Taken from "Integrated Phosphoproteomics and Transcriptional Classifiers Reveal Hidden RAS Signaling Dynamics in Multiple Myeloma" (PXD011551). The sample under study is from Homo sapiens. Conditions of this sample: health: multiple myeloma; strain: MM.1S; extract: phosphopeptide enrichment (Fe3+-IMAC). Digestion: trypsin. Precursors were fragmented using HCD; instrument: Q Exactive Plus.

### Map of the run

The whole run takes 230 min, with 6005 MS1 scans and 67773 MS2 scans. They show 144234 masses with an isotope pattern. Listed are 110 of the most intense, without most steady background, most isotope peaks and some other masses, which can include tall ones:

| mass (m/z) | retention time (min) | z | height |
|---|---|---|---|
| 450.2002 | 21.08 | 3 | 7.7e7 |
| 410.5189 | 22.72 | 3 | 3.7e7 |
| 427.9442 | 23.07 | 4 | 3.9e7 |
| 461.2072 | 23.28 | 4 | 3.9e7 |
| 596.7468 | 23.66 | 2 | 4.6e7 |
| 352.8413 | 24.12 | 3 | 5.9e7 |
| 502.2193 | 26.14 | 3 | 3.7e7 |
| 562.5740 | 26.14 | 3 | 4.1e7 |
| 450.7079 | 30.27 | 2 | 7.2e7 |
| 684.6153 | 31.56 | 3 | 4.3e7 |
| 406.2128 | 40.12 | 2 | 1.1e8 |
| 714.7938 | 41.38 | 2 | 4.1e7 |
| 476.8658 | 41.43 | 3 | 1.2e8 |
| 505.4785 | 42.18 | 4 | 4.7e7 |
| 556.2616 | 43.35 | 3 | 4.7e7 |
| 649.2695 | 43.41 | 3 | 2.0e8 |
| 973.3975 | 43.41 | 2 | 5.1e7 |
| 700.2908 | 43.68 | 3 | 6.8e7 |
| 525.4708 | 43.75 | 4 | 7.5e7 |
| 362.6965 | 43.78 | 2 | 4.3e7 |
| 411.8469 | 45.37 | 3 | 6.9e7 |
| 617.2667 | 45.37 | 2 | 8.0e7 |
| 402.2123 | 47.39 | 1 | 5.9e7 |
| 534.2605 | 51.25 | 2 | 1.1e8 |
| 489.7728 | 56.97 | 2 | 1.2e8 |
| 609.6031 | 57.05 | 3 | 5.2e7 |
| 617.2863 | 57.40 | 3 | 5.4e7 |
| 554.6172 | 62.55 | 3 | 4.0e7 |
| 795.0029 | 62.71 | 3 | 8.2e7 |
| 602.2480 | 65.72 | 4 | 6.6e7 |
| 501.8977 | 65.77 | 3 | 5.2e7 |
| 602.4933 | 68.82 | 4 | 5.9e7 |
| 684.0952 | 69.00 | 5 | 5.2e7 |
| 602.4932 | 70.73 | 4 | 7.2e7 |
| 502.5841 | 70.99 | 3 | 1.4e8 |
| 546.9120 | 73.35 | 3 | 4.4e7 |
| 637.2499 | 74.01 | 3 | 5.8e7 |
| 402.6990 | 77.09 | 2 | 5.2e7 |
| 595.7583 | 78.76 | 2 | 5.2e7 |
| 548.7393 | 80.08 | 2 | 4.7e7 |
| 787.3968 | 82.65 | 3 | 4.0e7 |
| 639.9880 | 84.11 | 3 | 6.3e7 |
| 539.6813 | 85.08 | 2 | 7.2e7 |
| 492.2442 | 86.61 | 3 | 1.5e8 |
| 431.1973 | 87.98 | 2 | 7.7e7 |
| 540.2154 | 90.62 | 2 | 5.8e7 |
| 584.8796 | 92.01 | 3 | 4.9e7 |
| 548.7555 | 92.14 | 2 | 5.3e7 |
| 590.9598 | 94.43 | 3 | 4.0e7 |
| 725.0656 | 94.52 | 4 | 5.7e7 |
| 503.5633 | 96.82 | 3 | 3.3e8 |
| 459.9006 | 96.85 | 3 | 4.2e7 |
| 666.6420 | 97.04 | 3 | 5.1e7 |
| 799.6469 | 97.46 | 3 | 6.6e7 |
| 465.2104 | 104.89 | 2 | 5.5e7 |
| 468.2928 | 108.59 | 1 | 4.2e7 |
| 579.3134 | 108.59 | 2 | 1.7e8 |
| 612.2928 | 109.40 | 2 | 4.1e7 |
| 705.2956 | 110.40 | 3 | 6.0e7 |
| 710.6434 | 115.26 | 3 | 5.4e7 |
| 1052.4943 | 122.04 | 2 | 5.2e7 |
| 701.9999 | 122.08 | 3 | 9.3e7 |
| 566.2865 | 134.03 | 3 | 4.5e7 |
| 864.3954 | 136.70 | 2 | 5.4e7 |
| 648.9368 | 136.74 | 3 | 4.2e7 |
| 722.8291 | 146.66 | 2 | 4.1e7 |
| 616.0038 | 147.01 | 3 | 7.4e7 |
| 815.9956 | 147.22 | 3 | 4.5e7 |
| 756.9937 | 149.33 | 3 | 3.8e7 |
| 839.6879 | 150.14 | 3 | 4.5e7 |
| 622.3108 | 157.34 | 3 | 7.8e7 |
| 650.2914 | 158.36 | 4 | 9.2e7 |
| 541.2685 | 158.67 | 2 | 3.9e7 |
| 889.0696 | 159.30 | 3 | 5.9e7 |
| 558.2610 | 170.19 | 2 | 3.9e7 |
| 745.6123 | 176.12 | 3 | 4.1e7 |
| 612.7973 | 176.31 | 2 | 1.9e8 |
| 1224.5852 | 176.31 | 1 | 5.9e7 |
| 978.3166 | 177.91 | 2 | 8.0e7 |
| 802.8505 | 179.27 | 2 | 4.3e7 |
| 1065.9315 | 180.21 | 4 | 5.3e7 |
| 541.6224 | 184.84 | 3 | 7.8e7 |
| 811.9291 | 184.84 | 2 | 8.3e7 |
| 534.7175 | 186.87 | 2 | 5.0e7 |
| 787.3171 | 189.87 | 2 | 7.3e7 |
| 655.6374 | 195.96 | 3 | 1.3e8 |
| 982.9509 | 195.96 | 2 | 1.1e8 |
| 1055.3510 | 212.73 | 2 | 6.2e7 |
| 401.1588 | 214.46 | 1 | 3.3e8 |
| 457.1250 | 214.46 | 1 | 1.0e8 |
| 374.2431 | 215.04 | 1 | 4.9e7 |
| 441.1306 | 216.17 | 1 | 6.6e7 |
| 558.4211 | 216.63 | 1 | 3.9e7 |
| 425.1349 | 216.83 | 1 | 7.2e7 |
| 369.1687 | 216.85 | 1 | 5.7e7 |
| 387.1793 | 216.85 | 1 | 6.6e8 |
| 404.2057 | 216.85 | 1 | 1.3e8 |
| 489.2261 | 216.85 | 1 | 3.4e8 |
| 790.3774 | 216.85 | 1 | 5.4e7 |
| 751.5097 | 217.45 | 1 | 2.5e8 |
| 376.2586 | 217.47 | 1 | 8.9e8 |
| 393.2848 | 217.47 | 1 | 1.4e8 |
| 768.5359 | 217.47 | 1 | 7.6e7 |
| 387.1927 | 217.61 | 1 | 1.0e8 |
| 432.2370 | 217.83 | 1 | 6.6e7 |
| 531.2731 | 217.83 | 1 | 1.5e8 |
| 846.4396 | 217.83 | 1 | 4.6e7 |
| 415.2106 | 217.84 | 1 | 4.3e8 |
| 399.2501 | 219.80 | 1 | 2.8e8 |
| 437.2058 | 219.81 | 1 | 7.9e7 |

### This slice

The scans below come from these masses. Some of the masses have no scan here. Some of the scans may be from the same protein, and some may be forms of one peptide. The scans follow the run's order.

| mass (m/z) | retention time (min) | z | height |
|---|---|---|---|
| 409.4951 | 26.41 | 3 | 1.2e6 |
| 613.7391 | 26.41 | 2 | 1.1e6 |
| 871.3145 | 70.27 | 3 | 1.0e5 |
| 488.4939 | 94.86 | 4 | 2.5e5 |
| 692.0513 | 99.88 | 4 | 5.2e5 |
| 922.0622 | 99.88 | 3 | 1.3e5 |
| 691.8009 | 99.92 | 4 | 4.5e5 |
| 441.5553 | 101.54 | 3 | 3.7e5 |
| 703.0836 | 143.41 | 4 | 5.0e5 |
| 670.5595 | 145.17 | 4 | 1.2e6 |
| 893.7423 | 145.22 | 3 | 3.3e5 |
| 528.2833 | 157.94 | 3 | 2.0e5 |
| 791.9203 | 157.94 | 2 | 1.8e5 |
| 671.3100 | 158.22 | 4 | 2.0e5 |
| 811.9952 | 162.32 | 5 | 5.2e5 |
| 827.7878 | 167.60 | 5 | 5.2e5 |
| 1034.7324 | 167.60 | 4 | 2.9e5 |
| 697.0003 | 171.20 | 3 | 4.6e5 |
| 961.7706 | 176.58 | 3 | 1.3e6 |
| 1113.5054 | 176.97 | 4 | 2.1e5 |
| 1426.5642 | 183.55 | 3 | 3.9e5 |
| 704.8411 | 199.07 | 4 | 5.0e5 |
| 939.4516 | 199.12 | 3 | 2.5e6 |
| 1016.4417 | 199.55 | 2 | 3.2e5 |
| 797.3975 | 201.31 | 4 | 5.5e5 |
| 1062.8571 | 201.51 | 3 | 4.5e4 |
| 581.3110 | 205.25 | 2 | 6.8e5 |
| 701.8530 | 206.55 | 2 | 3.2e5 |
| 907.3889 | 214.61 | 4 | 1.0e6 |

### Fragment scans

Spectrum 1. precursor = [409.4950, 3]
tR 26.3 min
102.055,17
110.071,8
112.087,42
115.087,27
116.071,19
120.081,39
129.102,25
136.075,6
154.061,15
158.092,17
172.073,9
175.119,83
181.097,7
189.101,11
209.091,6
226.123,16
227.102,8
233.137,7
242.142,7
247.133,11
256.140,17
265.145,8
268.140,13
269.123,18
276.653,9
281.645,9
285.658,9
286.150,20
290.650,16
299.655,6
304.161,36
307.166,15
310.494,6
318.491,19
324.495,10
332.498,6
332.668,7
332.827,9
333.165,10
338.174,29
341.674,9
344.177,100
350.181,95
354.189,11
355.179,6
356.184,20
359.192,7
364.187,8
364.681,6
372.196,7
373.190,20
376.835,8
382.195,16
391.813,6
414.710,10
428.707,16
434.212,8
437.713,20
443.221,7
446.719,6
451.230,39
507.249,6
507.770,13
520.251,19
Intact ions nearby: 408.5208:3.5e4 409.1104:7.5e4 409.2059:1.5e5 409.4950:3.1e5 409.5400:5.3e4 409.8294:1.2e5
Identified fragments: 175.12 [y1] | 304.16 [y2] | 451.23 [y3] | 286.15 [b2] | 158.09 [y1-NH3] | 520.25 [y4-H3PO4] | 268.14 [b2-H2O] | 269.12 [b2-NH3] | 256.14 [b4-H3PO4++] | 102.06 [a1] | 376.84 [parent-H3PO4+++] | 112.09 [imm(R-NH3)] | 120.08 [imm(F)]
First choice: ERS(ph)RS(ph)FER
Certainty: 99%
Protein: Cyclin-L1 (CCNL1, Q9UK58)

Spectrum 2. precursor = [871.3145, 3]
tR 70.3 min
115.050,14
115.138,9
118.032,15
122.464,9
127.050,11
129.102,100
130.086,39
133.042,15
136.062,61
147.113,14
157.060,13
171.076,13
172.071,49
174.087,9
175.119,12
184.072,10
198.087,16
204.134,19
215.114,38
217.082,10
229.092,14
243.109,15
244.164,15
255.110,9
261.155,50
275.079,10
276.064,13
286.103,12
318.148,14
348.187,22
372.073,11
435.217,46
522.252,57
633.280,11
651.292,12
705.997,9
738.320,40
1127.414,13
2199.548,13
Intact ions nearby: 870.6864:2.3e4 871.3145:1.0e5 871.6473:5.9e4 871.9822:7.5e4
Identified fragments: 147.11 [y1] | 204.13 [y2] | 261.16 [y3] | 348.19 [y4] | 435.22 [y5] | 522.25 [y6] | 651.29 [y7] | 738.32 [y8] | 1127.41 [y11] | 115.05 [b2] | 172.07 [b3] | 243.11 [b4] | 129.10 [y1-H2O] | 130.09 [y1-NH3] | 633.28 [y7-H2O] | 215.11 [a4] | 217.08 [internal-TD] | 229.09 [internal-GGN] | 275.08 [internal-C(cam)N] | 276.06 [internal-DC(cam)] | 133.04 [imm(C(cam))]
First choice: GGGAGGNSDSDNLDS(ph)TDC(cam)NSESSSGGK
Certainty: 30%
Close rivals: GGGAGGNS(ph)DSDNLDSTDC(cam)NSESSSGGK, 25%; GGGAGGNSDS(ph)DNLDSTDC(cam)NSESSSGGK, 20%; GGGAGGNSDSDNLDST(ph)DC(cam)NSESSSGGK, 15%
Same sequence; the site is what is uncertain.
Protein: Ankyrin repeat and KH domain-containing protein 1 (ANKHD1, Q8IWZ3)

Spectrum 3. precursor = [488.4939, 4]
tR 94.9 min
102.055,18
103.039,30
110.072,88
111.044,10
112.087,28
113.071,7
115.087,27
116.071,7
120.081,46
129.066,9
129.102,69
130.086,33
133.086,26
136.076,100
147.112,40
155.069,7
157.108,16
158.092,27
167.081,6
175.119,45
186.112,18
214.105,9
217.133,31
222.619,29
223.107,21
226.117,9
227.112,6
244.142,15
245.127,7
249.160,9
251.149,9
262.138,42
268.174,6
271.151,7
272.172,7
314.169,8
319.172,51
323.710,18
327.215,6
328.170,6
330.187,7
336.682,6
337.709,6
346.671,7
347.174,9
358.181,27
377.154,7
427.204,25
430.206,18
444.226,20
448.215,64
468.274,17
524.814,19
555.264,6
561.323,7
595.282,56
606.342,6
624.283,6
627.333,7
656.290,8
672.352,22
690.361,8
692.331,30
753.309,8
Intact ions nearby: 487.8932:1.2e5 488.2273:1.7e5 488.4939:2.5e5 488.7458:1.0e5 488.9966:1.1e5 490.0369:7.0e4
Identified fragments: 147.11 [y1] | 262.14 [y2] | 468.27 [y8++] | 524.81 [y9++] | 606.34 [y10++] | 244.14 [b2] | 358.18 [b3] | 129.10 [y1-H2O] | 130.09 [y1-NH3] | 227.11 [b2-NH3] | 427.20 [b4-H3PO4] | 214.11 [b4-H3PO4++] | 555.26 [b5-H3PO4] | 330.19 [a3] | 327.22 [internal-IGR] | 110.07 [imm(H)] | 112.09 [imm(R-NH3)] | 136.08 [imm(Y)]
First choice: RSNS(ph)QSYIGRPIHLDK
Certainty: 85%
Close rivals: RSNSQS(ph)YIGRPIHLDK, 10%
Same sequence; the site is what is uncertain.
Protein: Serine/threonine-protein kinase D1 (PRKD1, Q15139)

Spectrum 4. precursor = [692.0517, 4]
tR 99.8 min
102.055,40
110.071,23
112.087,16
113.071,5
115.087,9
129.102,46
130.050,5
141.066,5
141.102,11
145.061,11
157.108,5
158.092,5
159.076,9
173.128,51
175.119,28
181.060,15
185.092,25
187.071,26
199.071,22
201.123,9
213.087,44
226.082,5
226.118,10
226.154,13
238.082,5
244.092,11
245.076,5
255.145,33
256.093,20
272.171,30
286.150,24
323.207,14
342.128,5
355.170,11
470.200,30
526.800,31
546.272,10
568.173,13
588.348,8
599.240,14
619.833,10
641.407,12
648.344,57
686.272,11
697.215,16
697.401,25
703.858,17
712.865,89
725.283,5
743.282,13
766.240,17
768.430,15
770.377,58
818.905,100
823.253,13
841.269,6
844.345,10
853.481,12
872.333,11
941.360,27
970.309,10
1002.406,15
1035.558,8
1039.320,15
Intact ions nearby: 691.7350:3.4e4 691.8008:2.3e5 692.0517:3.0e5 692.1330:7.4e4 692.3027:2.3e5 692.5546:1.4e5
Identified fragments: 175.12 [y1] | 272.17 [y2] | 697.40 [y6] | 768.43 [y7] | 526.80 [y10++] | 619.83 [y12++] | 648.34 [y13++] | 712.87 [y14++] | 770.38 [y15++] | 818.91 [y16++] | 546.27 [y16+++] | 286.15 [b2] | 568.17 [b4] | 697.22 [b5] | 841.27 [b7] | 970.31 [b8] | 157.11 [y1-H2O] | 158.09 [y1-NH3] | 255.15 [y2-NH3] | 1035.56 [y10-NH3] | 703.86 [y14-H2O++] | 355.17 [b3-H3PO4] | 470.20 [b4-H3PO4] | 599.24 [b5-H3PO4] | 686.27 [b6-H3PO4] | 766.24 [b6-H2O] | 823.25 [b7-H2O] | 872.33 [b8-H3PO4] | 141.07 [internal-SA-H2O] | 145.06 [internal-SG] | 159.08 [internal-SA] | 173.13 [internal-SI-CO] | 185.09 [internal-PD-CO] | 187.07 [internal-GE] | 201.12 [internal-SI] | 213.09 [internal-PD] | 226.08 [internal-EGG-H2O] | 226.12 [internal-PQ] | 244.09 [internal-EGG] | 245.08 [internal-DE] | 342.13 [internal-PDE] | 102.06 [imm(E)] | 112.09 [imm(R-NH3)]
First choice: RES(ph)DESGESAPDEGGEGARAPQSIPR at M+1
Certainty: 99%
Protein: Autophagy-related protein 9A (ATG9A, Q7Z3C6)

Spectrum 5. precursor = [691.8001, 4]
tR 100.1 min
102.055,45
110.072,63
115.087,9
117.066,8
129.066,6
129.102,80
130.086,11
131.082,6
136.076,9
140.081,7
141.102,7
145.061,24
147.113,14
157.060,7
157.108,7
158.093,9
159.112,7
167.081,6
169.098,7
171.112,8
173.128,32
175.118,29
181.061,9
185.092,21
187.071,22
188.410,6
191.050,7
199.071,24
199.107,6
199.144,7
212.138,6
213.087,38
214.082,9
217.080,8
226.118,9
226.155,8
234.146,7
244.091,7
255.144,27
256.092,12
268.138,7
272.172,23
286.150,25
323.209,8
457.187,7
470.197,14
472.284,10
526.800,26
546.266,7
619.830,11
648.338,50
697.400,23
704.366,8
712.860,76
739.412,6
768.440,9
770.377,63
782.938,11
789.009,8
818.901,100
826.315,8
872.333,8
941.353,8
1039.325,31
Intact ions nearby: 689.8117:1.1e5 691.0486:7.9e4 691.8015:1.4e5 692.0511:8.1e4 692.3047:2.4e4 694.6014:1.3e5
Identified fragments: 175.12 [y1] | 272.17 [y2] | 472.28 [y4] | 697.40 [y6] | 768.44 [y7] | 526.80 [y10++] | 619.83 [y12++] | 648.34 [y13++] | 712.86 [y14++] | 770.38 [y15++] | 818.90 [y16++] | 546.27 [y16+++] | 286.15 [b2] | 157.11 [y1-H2O] | 158.09 [y1-NH3] | 255.14 [y2-NH3] | 268.14 [b2-H2O] | 470.20 [b4-H3PO4] | 872.33 [b8-H3PO4] | 1039.33 [b9-H2O] | 117.07 [internal-SG-CO] | 129.07 [internal-GA] | 141.10 [internal-AP-CO] | 145.06 [internal-SG] | 169.10 [internal-AP] | 185.09 [internal-PD-CO] | 187.07 [internal-GE] | 199.07 [internal-ES-H2O] | 213.09 [internal-PD] | 217.08 [internal-ES] | 226.12 [internal-PQ] | 244.09 [internal-EGG] | 102.06 [imm(E)]
First choice: RES(ph)DESGESAPDEGGEGARAPQSIPR
Certainty: 90%
Close rivals: RESDES(ph)GESAPDEGGEGARAPQSIPR, 10%
Same sequence; the site is what is uncertain.
Protein: Autophagy-related protein 9A (ATG9A, Q7Z3C6)

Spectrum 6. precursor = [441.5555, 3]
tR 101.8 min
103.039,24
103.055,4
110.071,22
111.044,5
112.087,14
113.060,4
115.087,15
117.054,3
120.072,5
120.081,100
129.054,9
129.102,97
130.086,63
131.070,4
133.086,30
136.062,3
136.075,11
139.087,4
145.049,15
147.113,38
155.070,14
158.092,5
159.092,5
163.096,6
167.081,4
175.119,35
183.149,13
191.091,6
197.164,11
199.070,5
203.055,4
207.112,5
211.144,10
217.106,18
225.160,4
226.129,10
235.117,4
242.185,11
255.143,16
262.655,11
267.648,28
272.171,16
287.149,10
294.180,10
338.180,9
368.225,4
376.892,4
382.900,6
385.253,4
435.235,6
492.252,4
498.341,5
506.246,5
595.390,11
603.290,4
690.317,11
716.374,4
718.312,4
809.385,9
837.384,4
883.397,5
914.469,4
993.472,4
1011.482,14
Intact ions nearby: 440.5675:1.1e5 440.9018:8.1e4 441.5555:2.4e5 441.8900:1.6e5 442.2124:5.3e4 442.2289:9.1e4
Identified fragments: 147.11 [y1] | 294.18 [y2] | 914.47 [y7] | 242.19 [b2] | 129.10 [y1-H2O] | 130.09 [y1-NH3] | 492.25 [y4-H2O] | 225.16 [b2-NH3] | 1011.48 [b8-H2O] | 506.25 [b8-H2O++] | 112.09 [imm(R-NH3)] | 120.08 [imm(F)]
First choice: KLS(ph)TFRESFK
Certainty: 65%
Protein: Nuclear autoantigen Sp-100 (SP100, P23497), if the peptide is right

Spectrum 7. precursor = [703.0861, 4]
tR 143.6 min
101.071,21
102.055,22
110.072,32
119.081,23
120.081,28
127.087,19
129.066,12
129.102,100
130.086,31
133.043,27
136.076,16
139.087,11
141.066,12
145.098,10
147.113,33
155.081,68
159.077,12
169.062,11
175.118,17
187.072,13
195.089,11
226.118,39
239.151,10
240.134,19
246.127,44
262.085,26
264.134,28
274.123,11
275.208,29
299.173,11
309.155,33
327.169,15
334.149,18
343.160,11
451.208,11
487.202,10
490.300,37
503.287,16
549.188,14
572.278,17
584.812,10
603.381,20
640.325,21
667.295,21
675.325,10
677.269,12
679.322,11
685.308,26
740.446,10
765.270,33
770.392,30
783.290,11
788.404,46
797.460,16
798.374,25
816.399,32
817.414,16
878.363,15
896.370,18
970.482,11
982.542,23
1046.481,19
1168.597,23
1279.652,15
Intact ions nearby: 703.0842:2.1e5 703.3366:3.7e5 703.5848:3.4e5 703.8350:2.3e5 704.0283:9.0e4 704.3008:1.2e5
Identified fragments: 147.11 [y1] | 275.21 [y2] | 490.30 [y4] | 603.38 [y5] | 740.45 [y6] | 797.46 [y7] | 982.54 [y9] | 1168.60 [y11] | 584.81 [y11++] | 187.07 [b2] | 129.10 [y1-H2O] | 130.09 [y1-NH3] | 1279.65 [y12-NH3] | 640.33 [y12-NH3++] | 169.06 [b2-H2O] | 549.19 [b5-H2O] | 783.29 [b7-H2O] | 816.40 [b8-H3PO4] | 896.37 [b8-H2O] | 970.48 [b10-H3PO4] | 102.06 [a1] | 159.08 [a2] | 226.12 [internal-PGA] | 299.17 [internal-LQG] | 327.17 [internal-PGAT] | 101.07 [imm(Q)] | 110.07 [imm(H)] | 120.08 [imm(F)] | 133.04 [imm(C(cam))]
First choice: EGS(ph)GRFSLPGATC(cam)LQGEGQGHLSQKK
Certainty: 55%
Close rivals: EGSGRFS(ph)LPGATC(cam)LQGEGQGHLSQKK, 35%
Same sequence; the site is what is uncertain.
Protein: Gasdermin-D (GSDMD, P57764)

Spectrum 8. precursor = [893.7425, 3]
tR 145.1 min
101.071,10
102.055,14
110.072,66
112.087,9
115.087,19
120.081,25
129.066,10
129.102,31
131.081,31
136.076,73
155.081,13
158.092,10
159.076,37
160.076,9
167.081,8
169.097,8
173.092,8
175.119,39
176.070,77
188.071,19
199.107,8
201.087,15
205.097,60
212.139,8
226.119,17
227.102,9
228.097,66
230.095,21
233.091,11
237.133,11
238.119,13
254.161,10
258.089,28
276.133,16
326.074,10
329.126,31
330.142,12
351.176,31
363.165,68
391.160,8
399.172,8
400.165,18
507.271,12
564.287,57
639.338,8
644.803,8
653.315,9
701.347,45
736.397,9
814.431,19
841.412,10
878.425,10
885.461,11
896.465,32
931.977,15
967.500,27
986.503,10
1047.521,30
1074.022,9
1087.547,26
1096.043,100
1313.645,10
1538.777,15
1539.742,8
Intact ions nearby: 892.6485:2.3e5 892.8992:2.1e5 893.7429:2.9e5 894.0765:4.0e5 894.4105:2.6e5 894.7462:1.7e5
Identified fragments: 175.12 [y1] | 507.27 [y4] | 564.29 [y5] | 701.35 [y6] | 351.18 [y6++] | 814.43 [y7] | 885.46 [y8] | 986.50 [y9] | 1087.55 [y10] | 1313.65 [y12] | 1538.78 [y15] | 896.47 [y17++] | 931.98 [y18++] | 967.50 [y19++] | 1047.52 [y20++] | 1096.04 [y21++] | 159.08 [b2] | 326.07 [b3] | 158.09 [y1-NH3] | 228.10 [b3-H3PO4] | 391.16 [b4-H3PO4] | 131.08 [a2] | 129.07 [internal-GA] | 155.08 [internal-PG] | 169.10 [internal-AP] | 173.09 [internal-TA] | 199.11 [internal-PE-CO] | 205.10 [internal-GF] | 226.12 [internal-PGA] | 227.10 [internal-PE] | 230.10 [internal-PC(cam)-CO] | 254.16 [internal-PR] | 258.09 [internal-PC(cam)] | 276.13 [internal-FQ] | 329.13 [internal-PC(cam)A] | 400.17 [internal-PC(cam)AA] | 653.32 [internal-PC(cam)AAPR] | 101.07 [imm(Q)] | 102.06 [imm(E)] | 110.07 [imm(H)] | 112.09 [imm(R-NH3)] | 120.08 [imm(F)] | 136.08 [imm(Y)]
First choice: SAS(ph)YPC(cam)AAPRPGAPETTALHGGFQR
Certainty: 95%
Protein: Autophagy-related protein 9A (ATG9A, Q7Z3C6)

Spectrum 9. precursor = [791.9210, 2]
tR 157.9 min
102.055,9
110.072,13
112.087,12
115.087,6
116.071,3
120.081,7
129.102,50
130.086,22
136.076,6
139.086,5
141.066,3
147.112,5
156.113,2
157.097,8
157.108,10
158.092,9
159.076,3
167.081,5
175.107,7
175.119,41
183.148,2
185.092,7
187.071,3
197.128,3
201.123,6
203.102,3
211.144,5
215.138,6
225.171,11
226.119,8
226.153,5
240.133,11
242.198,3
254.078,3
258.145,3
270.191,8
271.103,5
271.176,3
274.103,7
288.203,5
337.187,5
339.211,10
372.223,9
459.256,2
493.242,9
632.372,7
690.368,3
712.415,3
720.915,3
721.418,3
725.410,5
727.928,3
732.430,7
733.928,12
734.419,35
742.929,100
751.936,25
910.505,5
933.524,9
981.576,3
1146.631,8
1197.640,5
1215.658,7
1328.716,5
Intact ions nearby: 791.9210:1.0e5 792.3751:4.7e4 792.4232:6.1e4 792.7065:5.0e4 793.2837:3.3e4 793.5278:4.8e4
Identified fragments: 175.12 [y1] | 288.20 [y2] | 632.37 [y6] | 933.52 [y9] | 1146.63 [y11] | 270.19 [b2] | 157.11 [y1-H2O] | 158.09 [y1-NH3] | 271.18 [y2-NH3] | 372.22 [y3-NH3] | 459.26 [y4-NH3] | 1215.66 [y12-H3PO4] | 339.21 [b3-H3PO4] | 910.51 [b9-H3PO4] | 1197.64 [b12-H3PO4] | 242.20 [a2] | 742.93 [parent-H3PO4++] | 240.13 [internal-TGV-H2O] | 258.15 [internal-TGV] | 112.09 [imm(R-NH3)]
First choice: RLS(ph)NVSLTGVSTIR
Certainty: 95%
Protein: Serine/threonine-protein kinase D1 (PRKD1, Q15139)

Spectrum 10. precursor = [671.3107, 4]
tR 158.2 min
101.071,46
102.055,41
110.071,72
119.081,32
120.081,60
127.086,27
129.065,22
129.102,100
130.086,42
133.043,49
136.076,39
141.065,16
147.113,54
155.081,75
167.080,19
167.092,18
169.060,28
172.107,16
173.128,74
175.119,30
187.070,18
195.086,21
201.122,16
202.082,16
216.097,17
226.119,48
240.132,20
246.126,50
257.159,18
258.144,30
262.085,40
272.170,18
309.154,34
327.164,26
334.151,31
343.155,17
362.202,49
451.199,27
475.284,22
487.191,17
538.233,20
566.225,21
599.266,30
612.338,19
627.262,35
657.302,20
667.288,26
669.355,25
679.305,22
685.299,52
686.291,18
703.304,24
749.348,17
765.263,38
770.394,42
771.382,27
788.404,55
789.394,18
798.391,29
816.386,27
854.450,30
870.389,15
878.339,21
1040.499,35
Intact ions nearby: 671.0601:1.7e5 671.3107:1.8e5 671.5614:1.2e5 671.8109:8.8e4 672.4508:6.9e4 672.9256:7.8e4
Identified fragments: 147.11 [y1] | 362.20 [y3] | 475.28 [y4] | 612.34 [y5] | 669.36 [y6] | 854.45 [y8] | 1040.50 [y10] | 187.07 [b2] | 129.10 [y1-H2O] | 130.09 [y1-NH3] | 257.16 [y2-H2O] | 258.14 [y2-NH3] | 798.39 [y15-H2O++] | 169.06 [b2-H2O] | 703.30 [b7-H3PO4] | 816.39 [b8-H3PO4] | 102.06 [a1] | 202.08 [internal-GSG] | 226.12 [internal-PGA] | 327.16 [internal-PGAT] | 487.19 [internal-PGATC(cam)] | 101.07 [imm(Q)] | 110.07 [imm(H)] | 120.08 [imm(F)] | 133.04 [imm(C(cam))]
First choice: EGSGRFS(ph)LPGATC(cam)LQGEGQGHLSQK at M+1
Certainty: 70%
Close rivals: EGS(ph)GRFSLPGATC(cam)LQGEGQGHLSQK at M+1, 20%
Same sequence; the site is what is uncertain.
Protein: Gasdermin-D (GSDMD, P57764)

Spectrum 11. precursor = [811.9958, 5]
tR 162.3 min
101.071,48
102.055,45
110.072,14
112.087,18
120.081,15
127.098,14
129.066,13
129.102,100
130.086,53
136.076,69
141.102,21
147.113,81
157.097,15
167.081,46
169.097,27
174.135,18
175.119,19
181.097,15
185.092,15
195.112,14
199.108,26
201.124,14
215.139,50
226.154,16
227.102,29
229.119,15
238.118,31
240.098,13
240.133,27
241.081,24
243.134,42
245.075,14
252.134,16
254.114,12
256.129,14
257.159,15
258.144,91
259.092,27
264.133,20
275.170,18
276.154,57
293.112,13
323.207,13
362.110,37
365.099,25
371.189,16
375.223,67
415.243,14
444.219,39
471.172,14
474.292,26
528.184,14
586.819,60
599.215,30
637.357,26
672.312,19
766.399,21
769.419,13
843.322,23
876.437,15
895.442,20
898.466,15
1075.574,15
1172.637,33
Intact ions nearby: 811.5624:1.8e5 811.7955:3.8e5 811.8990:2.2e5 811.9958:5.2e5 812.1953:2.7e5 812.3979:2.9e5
Identified fragments: 147.11 [y1] | 275.17 [y2] | 1075.57 [y9] | 1172.64 [y10] | 586.82 [y10++] | 876.44 [y26+++] | 243.13 [b2] | 371.19 [b3] | 129.10 [y1-H2O] | 130.09 [y1-NH3] | 257.16 [y2-H2O] | 258.14 [y2-NH3] | 215.14 [a2] | 238.12 [internal-APS-H2O] | 240.13 [internal-APA] | 256.13 [internal-APS] | 323.21 [internal-PPK] | 471.17 [internal-PEED] | 101.07 [imm(Q)] | 102.06 [imm(E)] | 120.08 [imm(F)] | 136.08 [imm(Y)]
First choice: LEQPEEDKYS(ph)KPTAPAPSAPPSPSAPEPPKADLFEQK at M+2
Certainty: 15%
Close rivals: LEQPEEDKY(ph)SKPTAPAPSAPPSPSAPEPPKADLFEQK at M+2, 15%; LEQPEEDKYSKPT(ph)APAPSAPPSPSAPEPPKADLFEQK at M+2, 15%; LEQPEEDKYSKPTAPAPS(ph)APPSPSAPEPPKADLFEQK at M+2, 10%
Same sequence; the site is what is uncertain.
Protein: Protein AF-17 (MLLT6, P55198), if the peptide is right

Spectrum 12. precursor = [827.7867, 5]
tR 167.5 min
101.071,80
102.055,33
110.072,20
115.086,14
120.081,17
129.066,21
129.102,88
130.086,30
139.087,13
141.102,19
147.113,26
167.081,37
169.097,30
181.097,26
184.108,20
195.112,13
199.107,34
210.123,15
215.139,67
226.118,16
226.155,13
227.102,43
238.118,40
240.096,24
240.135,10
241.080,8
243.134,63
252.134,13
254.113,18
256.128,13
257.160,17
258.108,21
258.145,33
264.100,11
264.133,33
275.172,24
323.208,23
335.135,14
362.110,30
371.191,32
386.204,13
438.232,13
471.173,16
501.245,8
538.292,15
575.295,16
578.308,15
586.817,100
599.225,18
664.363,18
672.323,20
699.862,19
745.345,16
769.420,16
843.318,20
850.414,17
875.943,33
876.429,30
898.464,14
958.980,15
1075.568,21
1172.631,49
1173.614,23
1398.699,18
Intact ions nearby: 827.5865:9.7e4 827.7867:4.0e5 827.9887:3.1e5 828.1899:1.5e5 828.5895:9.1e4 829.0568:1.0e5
Identified fragments: 147.11 [y1] | 275.17 [y2] | 664.36 [y5] | 850.41 [y7] | 1075.57 [y9] | 538.29 [y9++] | 1172.63 [y10] | 586.82 [y10++] | 1398.70 [y12] | 699.86 [y12++] | 672.32 [y18+++] | 243.13 [b2] | 371.19 [b3] | 129.10 [y1-H2O] | 130.09 [y1-NH3] | 257.16 [y2-H2O] | 258.15 [y2-NH3] | 386.20 [y3-H2O] | 578.31 [y10-NH3++] | 958.98 [y18-H3PO4++] | 215.14 [a2] | 238.12 [internal-APS-H2O] | 240.14 [internal-APA] | 256.13 [internal-APS] | 323.21 [internal-PPK] | 362.11 [internal-PPS(ph)] | 438.23 [internal-PTAPA] | 471.17 [internal-PEED] | 101.07 [imm(Q)] | 102.06 [imm(E)] | 120.08 [imm(F)]
First choice: LEQPEEDKYS(ph)KPTAPAPSAPPS(ph)PSAPEPPKADLFEQK at M+1
Certainty: 25%
Close rivals: LEQPEEDKYSKPT(ph)APAPSAPPS(ph)PSAPEPPKADLFEQK at M+1, 20%; LEQPEEDKYSKPTAPAPS(ph)APPS(ph)PSAPEPPKADLFEQK at M+1, 10%; LEQPEEDKYS(ph)KPTAPAPSAPPSPS(ph)APEPPKADLFEQK at M+1, 10%
Same sequence; the site is what is uncertain.
Protein: Protein AF-17 (MLLT6, P55198), if the peptide is right

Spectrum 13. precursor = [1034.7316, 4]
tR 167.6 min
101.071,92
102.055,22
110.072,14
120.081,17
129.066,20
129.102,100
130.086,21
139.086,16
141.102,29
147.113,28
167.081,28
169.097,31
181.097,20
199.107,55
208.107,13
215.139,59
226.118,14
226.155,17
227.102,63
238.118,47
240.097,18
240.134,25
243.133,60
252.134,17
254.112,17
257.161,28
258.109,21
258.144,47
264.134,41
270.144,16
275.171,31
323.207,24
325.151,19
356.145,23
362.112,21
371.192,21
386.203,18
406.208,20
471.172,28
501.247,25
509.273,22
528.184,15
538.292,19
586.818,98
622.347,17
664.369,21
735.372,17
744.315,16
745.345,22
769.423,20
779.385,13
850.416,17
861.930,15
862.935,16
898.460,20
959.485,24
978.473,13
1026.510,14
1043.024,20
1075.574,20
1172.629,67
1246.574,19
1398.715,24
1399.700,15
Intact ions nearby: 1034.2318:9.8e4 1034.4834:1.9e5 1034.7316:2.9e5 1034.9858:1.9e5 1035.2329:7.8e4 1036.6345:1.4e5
Identified fragments: 147.11 [y1] | 275.17 [y2] | 664.37 [y5] | 779.39 [y6] | 1075.57 [y9] | 538.29 [y9++] | 1172.63 [y10] | 586.82 [y10++] | 1398.72 [y12] | 243.13 [b2] | 371.19 [b3] | 129.10 [y1-H2O] | 130.09 [y1-NH3] | 257.16 [y2-H2O] | 258.14 [y2-NH3] | 386.20 [y3-H2O] | 861.93 [y16-H3PO4++] | 1246.57 [y24-NH3++] | 215.14 [a2] | 240.13 [internal-APA] | 252.13 [internal-PTA-H2O] | 270.14 [internal-PTA] | 323.21 [internal-PPK] | 356.15 [internal-PEE] | 362.11 [internal-PPS(ph)] | 471.17 [internal-PEED] | 509.27 [internal-PPKAD] | 101.07 [imm(Q)] | 102.06 [imm(E)] | 120.08 [imm(F)]
First choice: LEQPEEDKYS(ph)KPTAPAPSAPPS(ph)PSAPEPPKADLFEQK at M+2
Certainty: 20%
Close rivals: LEQPEEDKYSKPT(ph)APAPSAPPS(ph)PSAPEPPKADLFEQK at M+2, 15%; LEQPEEDKYSKPTAPAPS(ph)APPS(ph)PSAPEPPKADLFEQK at M+2, 10%; LEQPEEDKYS(ph)KPTAPAPSAPPSPS(ph)APEPPKADLFEQK at M+2, 10%
Same sequence; the site is what is uncertain.
Protein: Protein AF-17 (MLLT6, P55198), if the peptide is right

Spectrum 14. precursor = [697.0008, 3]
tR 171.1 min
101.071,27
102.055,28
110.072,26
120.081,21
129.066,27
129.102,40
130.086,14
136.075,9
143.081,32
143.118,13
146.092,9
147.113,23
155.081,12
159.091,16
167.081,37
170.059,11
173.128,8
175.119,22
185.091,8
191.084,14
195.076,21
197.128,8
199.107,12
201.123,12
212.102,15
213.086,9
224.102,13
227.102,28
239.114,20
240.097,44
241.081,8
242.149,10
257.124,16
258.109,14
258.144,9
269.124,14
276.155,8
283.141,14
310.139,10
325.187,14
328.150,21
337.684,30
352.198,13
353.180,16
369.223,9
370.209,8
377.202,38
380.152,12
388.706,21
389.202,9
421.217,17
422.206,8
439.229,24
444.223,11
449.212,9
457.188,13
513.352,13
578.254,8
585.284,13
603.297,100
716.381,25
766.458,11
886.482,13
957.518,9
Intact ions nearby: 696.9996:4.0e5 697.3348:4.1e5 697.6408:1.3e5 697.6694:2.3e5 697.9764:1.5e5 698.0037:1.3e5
Identified fragments: 147.11 [y1] | 276.16 [y2] | 377.20 [y3] | 603.30 [y5] | 716.38 [y6] | 886.48 [y8] | 957.52 [y9] | 257.12 [b2] | 370.21 [b3] | 129.10 [y1-H2O] | 130.09 [y1-NH3] | 258.14 [y2-H2O] | 585.28 [y5-H2O] | 239.11 [b2-H2O] | 240.10 [b2-NH3] | 352.20 [b3-H2O] | 353.18 [b3-NH3] | 439.23 [b4-H3PO4] | 101.07 [a1] | 242.15 [internal-AGI] | 258.11 [internal-EAG] | 283.14 [internal-PGQ] | 310.14 [internal-PET-H2O] | 328.15 [internal-PET] | 102.06 [imm(E)]
First choice: QQLS(ph)PSPGQEAGILPETEK
Certainty: 50%
Close rivals: QQLSPS(ph)PGQEAGILPETEK, 50%
Same sequence; the site is what is uncertain.
Protein: Cytoplasmic polyadenylation element-binding protein 4 (CPEB4, Q17RY0)

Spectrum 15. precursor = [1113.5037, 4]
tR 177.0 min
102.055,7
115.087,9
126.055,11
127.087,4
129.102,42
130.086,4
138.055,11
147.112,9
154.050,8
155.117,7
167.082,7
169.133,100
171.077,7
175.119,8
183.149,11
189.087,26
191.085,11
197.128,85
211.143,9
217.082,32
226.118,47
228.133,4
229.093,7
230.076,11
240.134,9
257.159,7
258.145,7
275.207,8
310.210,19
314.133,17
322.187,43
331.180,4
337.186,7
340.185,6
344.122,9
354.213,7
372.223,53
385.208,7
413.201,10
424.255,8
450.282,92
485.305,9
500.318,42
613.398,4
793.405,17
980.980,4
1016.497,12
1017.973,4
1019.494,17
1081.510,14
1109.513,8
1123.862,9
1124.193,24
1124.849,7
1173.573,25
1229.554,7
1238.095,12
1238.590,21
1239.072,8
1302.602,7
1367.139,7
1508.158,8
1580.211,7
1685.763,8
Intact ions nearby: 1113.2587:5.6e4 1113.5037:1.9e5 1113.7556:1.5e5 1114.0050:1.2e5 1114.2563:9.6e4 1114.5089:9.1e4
Identified fragments: 147.11 [y1] | 450.28 [y3] | 793.41 [y6] | 1019.49 [y8] | 980.98 [y16++] | 1016.50 [y17++] | 1173.57 [y20++] | 1238.10 [y21++] | 1685.76 [y28++] | 1124.19 [y28+++] | 217.08 [b2] | 314.13 [b3] | 413.20 [b4] | 129.10 [y1-H2O] | 130.09 [y1-NH3] | 1229.55 [y21-NH3++] | 1580.21 [y27-H3PO4++] | 189.09 [a2] | 385.21 [a4] | 310.21 [internal-PVI] | 340.19 [internal-PLE] | 344.12 [internal-NND] | 424.26 [internal-PVIN] | 102.06 [imm(E)] | 1238.59 [y21++ iso1]
First choice: SEPVINNDNPLES(ph)NDEKEGQEATC(cam)SRPQIVPEPMDFRK at M+1
Certainty: 45%
Close rivals: SEPVIN(deam)NDNPLES(ph)NDEKEGQEATC(cam)SRPQIVPEPMDFRK, 15%; SEPVINN(deam)DNPLES(ph)NDEKEGQEATC(cam)SRPQIVPEPMDFRK, 15%; SEPVINNDN(deam)PLES(ph)NDEKEGQEATC(cam)SRPQIVPEPMDFRK, 10%
A deamidated peptide is hard to tell from a heavier isotope of the unmodified one.
Protein: Nuclear autoantigen Sp-100 (SP100, P23497)

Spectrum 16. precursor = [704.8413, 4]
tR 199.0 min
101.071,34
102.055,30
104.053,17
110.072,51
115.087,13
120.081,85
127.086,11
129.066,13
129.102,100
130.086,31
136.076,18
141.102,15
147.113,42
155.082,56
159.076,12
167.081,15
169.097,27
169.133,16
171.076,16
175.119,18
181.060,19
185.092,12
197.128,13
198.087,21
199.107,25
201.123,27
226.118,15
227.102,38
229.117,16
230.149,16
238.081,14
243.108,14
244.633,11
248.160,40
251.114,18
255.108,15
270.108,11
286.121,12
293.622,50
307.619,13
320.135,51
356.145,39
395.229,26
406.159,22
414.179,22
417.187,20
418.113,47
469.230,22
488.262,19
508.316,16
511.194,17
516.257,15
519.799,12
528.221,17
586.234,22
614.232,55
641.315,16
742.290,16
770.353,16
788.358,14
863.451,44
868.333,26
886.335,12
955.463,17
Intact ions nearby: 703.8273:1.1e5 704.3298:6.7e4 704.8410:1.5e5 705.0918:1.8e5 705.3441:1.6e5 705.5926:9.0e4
Identified fragments: 147.11 [y1] | 248.16 [y2] | 395.23 [y3] | 508.32 [y4] | 863.45 [y7] | 251.11 [b2] | 418.11 [b3] | 614.23 [b5] | 307.62 [b5++] | 742.29 [b6] | 886.34 [b8] | 770.35 [b21+++] | 129.10 [y1-H2O] | 130.09 [y1-NH3] | 230.15 [y2-H2O] | 320.14 [b3-H3PO4] | 417.19 [b4-H3PO4] | 516.26 [b5-H3PO4] | 406.16 [b7-H2O++] | 868.33 [b8-H2O] | 586.23 [a5] | 127.09 [internal-PG-CO] | 155.08 [internal-PG] | 169.13 [internal-PV-CO] | 197.13 [internal-PV] | 199.11 [internal-PE-CO] | 227.10 [internal-PE] | 243.11 [internal-QN] | 286.12 [internal-PGM] | 356.15 [internal-PEE] | 414.18 [internal-PGMQ] | 469.23 [internal-PEEL] | 528.22 [internal-PGMQN] | 101.07 [imm(Q)] | 102.06 [imm(E)] | 104.05 [imm(M)] | 110.07 [imm(H)] | 120.08 [imm(F)]
First choice: (ac)-AHS(ph)PVQSGLPGMQNLKADPEELFTK
Certainty: 90%
Protein: Isoform A of Serine/threonine-protein kinase 24 (STK24, Q9Y6E0-2)

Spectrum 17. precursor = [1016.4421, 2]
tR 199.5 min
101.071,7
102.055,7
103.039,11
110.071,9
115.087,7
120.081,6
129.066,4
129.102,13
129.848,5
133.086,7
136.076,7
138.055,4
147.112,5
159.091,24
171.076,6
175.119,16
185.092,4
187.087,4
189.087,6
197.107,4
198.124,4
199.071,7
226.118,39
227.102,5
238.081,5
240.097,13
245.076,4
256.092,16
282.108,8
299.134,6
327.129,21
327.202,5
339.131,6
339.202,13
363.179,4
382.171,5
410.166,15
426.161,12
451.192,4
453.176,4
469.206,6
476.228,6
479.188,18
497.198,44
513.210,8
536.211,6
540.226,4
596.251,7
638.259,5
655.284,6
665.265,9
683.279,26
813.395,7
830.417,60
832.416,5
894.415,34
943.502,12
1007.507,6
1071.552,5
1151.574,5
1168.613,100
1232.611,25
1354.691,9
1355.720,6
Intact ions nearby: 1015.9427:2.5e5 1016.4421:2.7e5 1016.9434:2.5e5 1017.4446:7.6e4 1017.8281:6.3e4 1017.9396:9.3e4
Identified fragments: 175.12 [y1] | 540.23 [y4] | 894.42 [y8] | 1007.51 [y9] | 1232.61 [y11] | 189.09 [b2] | 476.23 [y4-CH4SO] | 830.42 [y8-CH4SO] | 943.50 [y9-CH4SO] | 1168.61 [y11-CH4SO] | 1354.69 [y12-CH4SO] | 171.08 [b2-H2O] | 101.07 [imm(Q)] | 102.06 [imm(E)] | 159.09 [imm(W)]
First choice: STS(ph)EGAWPQLPSGLSM(ox)MR at M+1
Certainty: 25%
Close rivals: STS(ph)EGAWPQLPSGLSMM(ox)R at M+1, 25%; S(ph)TSEGAWPQLPSGLSM(ox)MR at M+1, 20%
Same sequence; the site is what is uncertain.
Protein: Gasdermin-D (GSDMD, P57764), if the peptide is right

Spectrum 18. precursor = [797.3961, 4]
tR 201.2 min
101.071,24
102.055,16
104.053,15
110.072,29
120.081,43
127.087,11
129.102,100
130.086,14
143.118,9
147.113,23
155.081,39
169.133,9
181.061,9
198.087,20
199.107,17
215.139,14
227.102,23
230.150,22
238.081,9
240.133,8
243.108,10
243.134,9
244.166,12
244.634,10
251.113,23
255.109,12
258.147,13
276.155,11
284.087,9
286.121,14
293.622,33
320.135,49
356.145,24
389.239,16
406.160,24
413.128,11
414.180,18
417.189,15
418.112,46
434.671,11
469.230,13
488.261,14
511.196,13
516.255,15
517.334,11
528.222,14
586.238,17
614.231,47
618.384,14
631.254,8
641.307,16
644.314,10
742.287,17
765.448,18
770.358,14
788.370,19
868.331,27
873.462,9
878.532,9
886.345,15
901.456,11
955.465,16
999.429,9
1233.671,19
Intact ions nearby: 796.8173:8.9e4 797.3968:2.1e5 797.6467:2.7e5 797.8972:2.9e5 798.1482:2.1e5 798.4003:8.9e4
Compared with scan 16, this peptide measures about 370.22 Da heavier. Shared peaks include that scan's b2, b3, b5, b6, b8 and y1. Moved by the same mass: that scan's y2 to 618.38 (y5 here), y3 to 765.45 (y6 here), y4 to 878.53 (y7 here), y7 to 1233.67 (y10 here).
Identified fragments: 147.11 [y1] | 276.16 [y2] | 389.24 [y3] | 517.33 [y4] | 618.38 [y5] | 765.45 [y6] | 878.53 [y7] | 1233.67 [y10] | 251.11 [b2] | 418.11 [b3] | 614.23 [b5] | 742.29 [b6] | 886.35 [b8] | 999.43 [b9] | 129.10 [y1-H2O] | 130.09 [y1-NH3] | 258.15 [y2-H2O] | 320.14 [b3-H3PO4] | 417.19 [b4-H3PO4] | 516.26 [b5-H3PO4] | 644.31 [b6-H3PO4] | 406.16 [b7-H2O++] | 788.37 [b8-H3PO4] | 868.33 [b8-H2O] | 434.67 [b8-H2O++] | 901.46 [b9-H3PO4] | 586.24 [a5] | 127.09 [internal-PG-CO] | 155.08 [internal-PG] | 199.11 [internal-PE-CO] | 215.14 [internal-EL-CO] | 227.10 [internal-PE] | 230.15 [internal-TK] | 243.11 [internal-QN] | 243.13 [internal-EL] | 286.12 [internal-PGM] | 356.15 [internal-PEE] | 414.18 [internal-PGMQ] | 469.23 [internal-PEEL] | 528.22 [internal-PGMQN] | 641.31 [internal-PGMQNL] | 101.07 [imm(Q)] | 102.06 [imm(E)] | 104.05 [imm(M)] | 110.07 [imm(H)] | 120.08 [imm(F)]
First choice: (ac)-AHS(ph)PVQSGLPGMQNLKADPEELFTKLEK
Certainty: 99%
Protein: Isoform A of Serine/threonine-protein kinase 24 (STK24, Q9Y6E0-2)

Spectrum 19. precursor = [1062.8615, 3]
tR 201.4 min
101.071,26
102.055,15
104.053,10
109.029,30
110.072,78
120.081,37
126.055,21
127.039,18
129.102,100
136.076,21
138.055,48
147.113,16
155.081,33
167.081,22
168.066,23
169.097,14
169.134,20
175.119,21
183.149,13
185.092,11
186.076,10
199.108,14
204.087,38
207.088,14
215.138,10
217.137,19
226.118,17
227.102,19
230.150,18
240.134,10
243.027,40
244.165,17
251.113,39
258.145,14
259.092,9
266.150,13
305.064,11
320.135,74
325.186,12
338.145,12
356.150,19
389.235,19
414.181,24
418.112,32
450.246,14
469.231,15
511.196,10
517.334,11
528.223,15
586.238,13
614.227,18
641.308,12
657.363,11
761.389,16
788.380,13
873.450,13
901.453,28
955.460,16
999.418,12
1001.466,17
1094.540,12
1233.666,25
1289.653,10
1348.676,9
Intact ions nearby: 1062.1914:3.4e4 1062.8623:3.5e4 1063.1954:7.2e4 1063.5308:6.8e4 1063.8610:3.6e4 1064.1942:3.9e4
Same neutral mass as scan 18, in a different charge state and at about the same time. Recurring here: scan 18's b2, b3, b5, b9, y1, y3, y4 and y10.
Identified fragments: 147.11 [y1] | 389.24 [y3] | 517.33 [y4] | 1233.67 [y10] | 1348.68 [y11] | 251.11 [b2] | 418.11 [b3] | 614.23 [b5] | 999.42 [b9] | 129.10 [y1-H2O] | 258.15 [y2-H2O] | 320.14 [b3-H3PO4] | 788.38 [b8-H3PO4] | 901.45 [b9-H3PO4] | 586.24 [a5] | 325.19 [internal-PVQ] | 414.18 [internal-PGMQ] | 528.22 [internal-PGMQN] | 641.31 [internal-PGMQNL] | 101.07 [imm(Q)] | 102.06 [imm(E)] | 104.05 [imm(M)] | 110.07 [imm(H)] | 120.08 [imm(F)]
First choice: (ac)-AHS(ph)PVQSGLPGMQNLKADPEELFTKLEK
Certainty: 80%
Close rivals: (ac)-AHSPVQS(ph)GLPGMQNLKADPEELFTKLEK, 5%
Same sequence; the site is what is uncertain.
Protein: Isoform A of Serine/threonine-protein kinase 24 (STK24, Q9Y6E0-2)

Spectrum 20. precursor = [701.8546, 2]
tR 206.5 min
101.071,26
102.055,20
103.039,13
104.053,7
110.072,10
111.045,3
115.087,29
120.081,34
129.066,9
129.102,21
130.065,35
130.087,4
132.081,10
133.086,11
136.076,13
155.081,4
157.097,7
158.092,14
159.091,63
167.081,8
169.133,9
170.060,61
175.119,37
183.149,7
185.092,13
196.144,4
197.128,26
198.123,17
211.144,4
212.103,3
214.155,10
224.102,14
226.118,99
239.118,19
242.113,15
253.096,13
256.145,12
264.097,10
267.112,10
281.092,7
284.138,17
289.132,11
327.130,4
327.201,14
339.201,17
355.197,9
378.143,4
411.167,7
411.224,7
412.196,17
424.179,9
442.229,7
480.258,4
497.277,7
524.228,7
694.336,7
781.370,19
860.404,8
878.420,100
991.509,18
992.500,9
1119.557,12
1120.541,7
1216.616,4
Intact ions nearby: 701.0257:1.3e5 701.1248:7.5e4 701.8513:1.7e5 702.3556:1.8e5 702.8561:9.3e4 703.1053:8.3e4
Identified fragments: 175.12 [y1] | 524.23 [y4] | 694.34 [y6] | 781.37 [y7] | 878.42 [y8] | 991.51 [y9] | 1119.56 [y10] | 1216.62 [y11] | 284.14 [b2] | 412.20 [b3] | 158.09 [y1-NH3] | 289.13 [y2-NH3] | 860.40 [y8-H2O] | 256.15 [a2] | 224.10 [internal-PSG-H2O] | 242.11 [internal-PSG] | 339.20 [internal-PQL] | 355.20 [internal-LPSG] | 442.23 [internal-PSGLS] | 101.07 [imm(Q)] | 104.05 [imm(M)] | 159.09 [imm(W)]
First choice: WPQLPSGLSMMR
Certainty: 99%
Protein: Gasdermin-D (GSDMD, P57764)

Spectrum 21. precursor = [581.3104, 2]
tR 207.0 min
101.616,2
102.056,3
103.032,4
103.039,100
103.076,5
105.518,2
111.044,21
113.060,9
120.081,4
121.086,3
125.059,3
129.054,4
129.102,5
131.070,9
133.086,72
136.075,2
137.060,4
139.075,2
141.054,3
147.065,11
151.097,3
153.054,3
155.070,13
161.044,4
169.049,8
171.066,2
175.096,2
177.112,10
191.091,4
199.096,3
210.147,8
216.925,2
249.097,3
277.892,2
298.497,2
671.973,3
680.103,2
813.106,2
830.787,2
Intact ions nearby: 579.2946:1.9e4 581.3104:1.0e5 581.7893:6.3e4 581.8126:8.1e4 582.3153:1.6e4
Identified fragments: -
First choice: no peptide assigned

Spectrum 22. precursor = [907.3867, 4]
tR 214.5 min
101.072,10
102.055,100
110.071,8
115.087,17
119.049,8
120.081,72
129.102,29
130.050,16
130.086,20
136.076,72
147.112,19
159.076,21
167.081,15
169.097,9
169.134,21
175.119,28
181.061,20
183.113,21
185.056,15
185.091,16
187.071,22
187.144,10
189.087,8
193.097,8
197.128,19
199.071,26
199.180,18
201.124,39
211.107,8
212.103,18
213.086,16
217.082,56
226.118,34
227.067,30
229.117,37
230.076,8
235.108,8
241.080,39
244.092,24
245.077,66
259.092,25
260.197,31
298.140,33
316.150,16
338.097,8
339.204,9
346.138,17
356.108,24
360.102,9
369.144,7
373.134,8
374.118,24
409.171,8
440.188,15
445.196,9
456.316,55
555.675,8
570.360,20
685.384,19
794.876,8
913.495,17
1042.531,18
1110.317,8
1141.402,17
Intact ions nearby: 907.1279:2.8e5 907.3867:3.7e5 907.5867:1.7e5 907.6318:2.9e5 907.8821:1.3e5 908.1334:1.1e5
Identified fragments: 147.11 [y1] | 260.20 [y2] | 456.32 [y4] | 570.36 [y5] | 685.38 [y6] | 913.50 [y8] | 1042.53 [y9] | 159.08 [b2] | 129.10 [y1-H2O] | 130.09 [y1-NH3] | 440.19 [b7-H2O] | 298.14 [internal-EVS-H2O] | 316.15 [internal-EVS] | 356.11 [internal-EDE-H2O] | 360.10 [internal-DED] | 373.13 [internal-DQE] | 374.12 [internal-EDE] | 101.07 [imm(Q)] | 102.06 [imm(E)] | 120.08 [imm(F)]
First choice: TGGGGGAS(ph)GS(ph)DEDEVSEVESFILDQEDLDNPVLK at M+1
Certainty: 20%
Close rivals: TGGGGGASGS(ph)DEDEVS(ph)EVESFILDQEDLDNPVLK at M+1, 15%; TGGGGGASGS(ph)DEDEVSEVES(ph)FILDQEDLDNPVLK at M+1, 10%; TGGGGGAS(ph)GSDEDEVS(ph)EVESFILDQEDLDNPVLK at M+1, 10%
Same sequence; the site is what is uncertain.
Protein: Ankyrin repeat and KH domain-containing protein 1 (ANKHD1, Q8IWZ3), if the peptide is right

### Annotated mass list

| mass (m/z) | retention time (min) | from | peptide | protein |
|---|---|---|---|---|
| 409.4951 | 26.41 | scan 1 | ERS(ph)RS(ph)FER | CCNL1 |
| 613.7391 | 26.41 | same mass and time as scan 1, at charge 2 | ERS(ph)RS(ph)FER | CCNL1 |
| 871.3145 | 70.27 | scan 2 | GGGAGGNSDSDNLDS(ph)TDC(cam)NSESSSGGK (site uncertain) | ANKHD1 |
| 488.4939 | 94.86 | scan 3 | RSNS(ph)QSYIGRPIHLDK (site uncertain) | PRKD1 |
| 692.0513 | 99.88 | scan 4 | RES(ph)DESGESAPDEGGEGARAPQSIPR at M+1 | ATG9A |
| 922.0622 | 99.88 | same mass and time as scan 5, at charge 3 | RES(ph)DESGESAPDEGGEGARAPQSIPR (site uncertain) | ATG9A |
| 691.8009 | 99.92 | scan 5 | RES(ph)DESGESAPDEGGEGARAPQSIPR (site uncertain) | ATG9A |
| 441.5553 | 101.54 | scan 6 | KLS(ph)TFRESFK (uncertain) | SP100, if the peptide is right |
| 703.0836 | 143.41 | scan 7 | EGS(ph)GRFSLPGATC(cam)LQGEGQGHLSQKK (site uncertain) | GSDMD |
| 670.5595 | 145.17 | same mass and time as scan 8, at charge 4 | SAS(ph)YPC(cam)AAPRPGAPETTALHGGFQR | ATG9A |
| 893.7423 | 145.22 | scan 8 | SAS(ph)YPC(cam)AAPRPGAPETTALHGGFQR | ATG9A |
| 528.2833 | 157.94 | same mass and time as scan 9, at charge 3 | RLS(ph)NVSLTGVSTIR | PRKD1 |
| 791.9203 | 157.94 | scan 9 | RLS(ph)NVSLTGVSTIR | PRKD1 |
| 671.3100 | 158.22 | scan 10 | EGSGRFS(ph)LPGATC(cam)LQGEGQGHLSQK at M+1 (site uncertain) | GSDMD |
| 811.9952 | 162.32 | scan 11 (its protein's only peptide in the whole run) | LEQPEEDKYS(ph)KPTAPAPSAPPSPSAPEPPKADLFEQK at M+2 (only a guess) | MLLT6, if the peptide is right (rests on one peptide) |
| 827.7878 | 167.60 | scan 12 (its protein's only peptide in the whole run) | LEQPEEDKYS(ph)KPTAPAPSAPPS(ph)PSAPEPPKADLFEQK at M+1 (only a guess) | MLLT6, if the peptide is right (rests on one peptide) |
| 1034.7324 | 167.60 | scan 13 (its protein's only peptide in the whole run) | LEQPEEDKYS(ph)KPTAPAPSAPPS(ph)PSAPEPPKADLFEQK at M+2 (only a guess) | MLLT6, if the peptide is right (rests on one peptide) |
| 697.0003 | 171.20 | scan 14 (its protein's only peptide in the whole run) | QQLS(ph)PSPGQEAGILPETEK (site uncertain) | CPEB4 (rests on one peptide) |
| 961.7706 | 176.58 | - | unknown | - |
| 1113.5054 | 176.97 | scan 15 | SEPVINNDNPLES(ph)NDEKEGQEATC(cam)SRPQIVPEPMDFRK at M+1 (uncertain) | SP100 |
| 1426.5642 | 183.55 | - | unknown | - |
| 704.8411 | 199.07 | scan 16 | (ac)-AHS(ph)PVQSGLPGMQNLKADPEELFTK | STK24 |
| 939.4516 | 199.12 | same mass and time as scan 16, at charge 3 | (ac)-AHS(ph)PVQSGLPGMQNLKADPEELFTK | STK24 |
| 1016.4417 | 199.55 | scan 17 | STS(ph)EGAWPQLPSGLSM(ox)MR at M+1 (only a guess) | GSDMD, if the peptide is right |
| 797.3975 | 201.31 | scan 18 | (ac)-AHS(ph)PVQSGLPGMQNLKADPEELFTKLEK | STK24 |
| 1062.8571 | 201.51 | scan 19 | (ac)-AHS(ph)PVQSGLPGMQNLKADPEELFTKLEK (site uncertain) | STK24 |
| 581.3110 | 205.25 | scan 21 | unknown | - |
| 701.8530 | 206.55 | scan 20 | WPQLPSGLSMMR | GSDMD |
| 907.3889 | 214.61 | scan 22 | TGGGGGAS(ph)GS(ph)DEDEVSEVESFILDQEDLDNPVLK at M+1 (only a guess) | ANKHD1, if the peptide is right |

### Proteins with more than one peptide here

- Scans 3 and 9: 2 peptides of Serine/threonine-protein kinase D1 (PRKD1, Q15139). These scans cover residues 203-216 and 246-261 of its 912 residues.
- Scans 4, 5 and 8: 2 peptides of Autophagy-related protein 9A (ATG9A, Q7Z3C6). These scans cover residues 733-783 of its 839 residues.
- Scans 7, 10 and 20: 3 peptides of Gasdermin-D (GSDMD, P57764). These scans cover residues 179-204 and 256-267 of its 484 residues. Scan 17 may belong here too.
- Scans 16, 18 and 19: 2 peptides of Isoform A of Serine/threonine-protein kinase 24 (STK24, Q9Y6E0-2). These scans cover residues 2-29 of its 431 residues.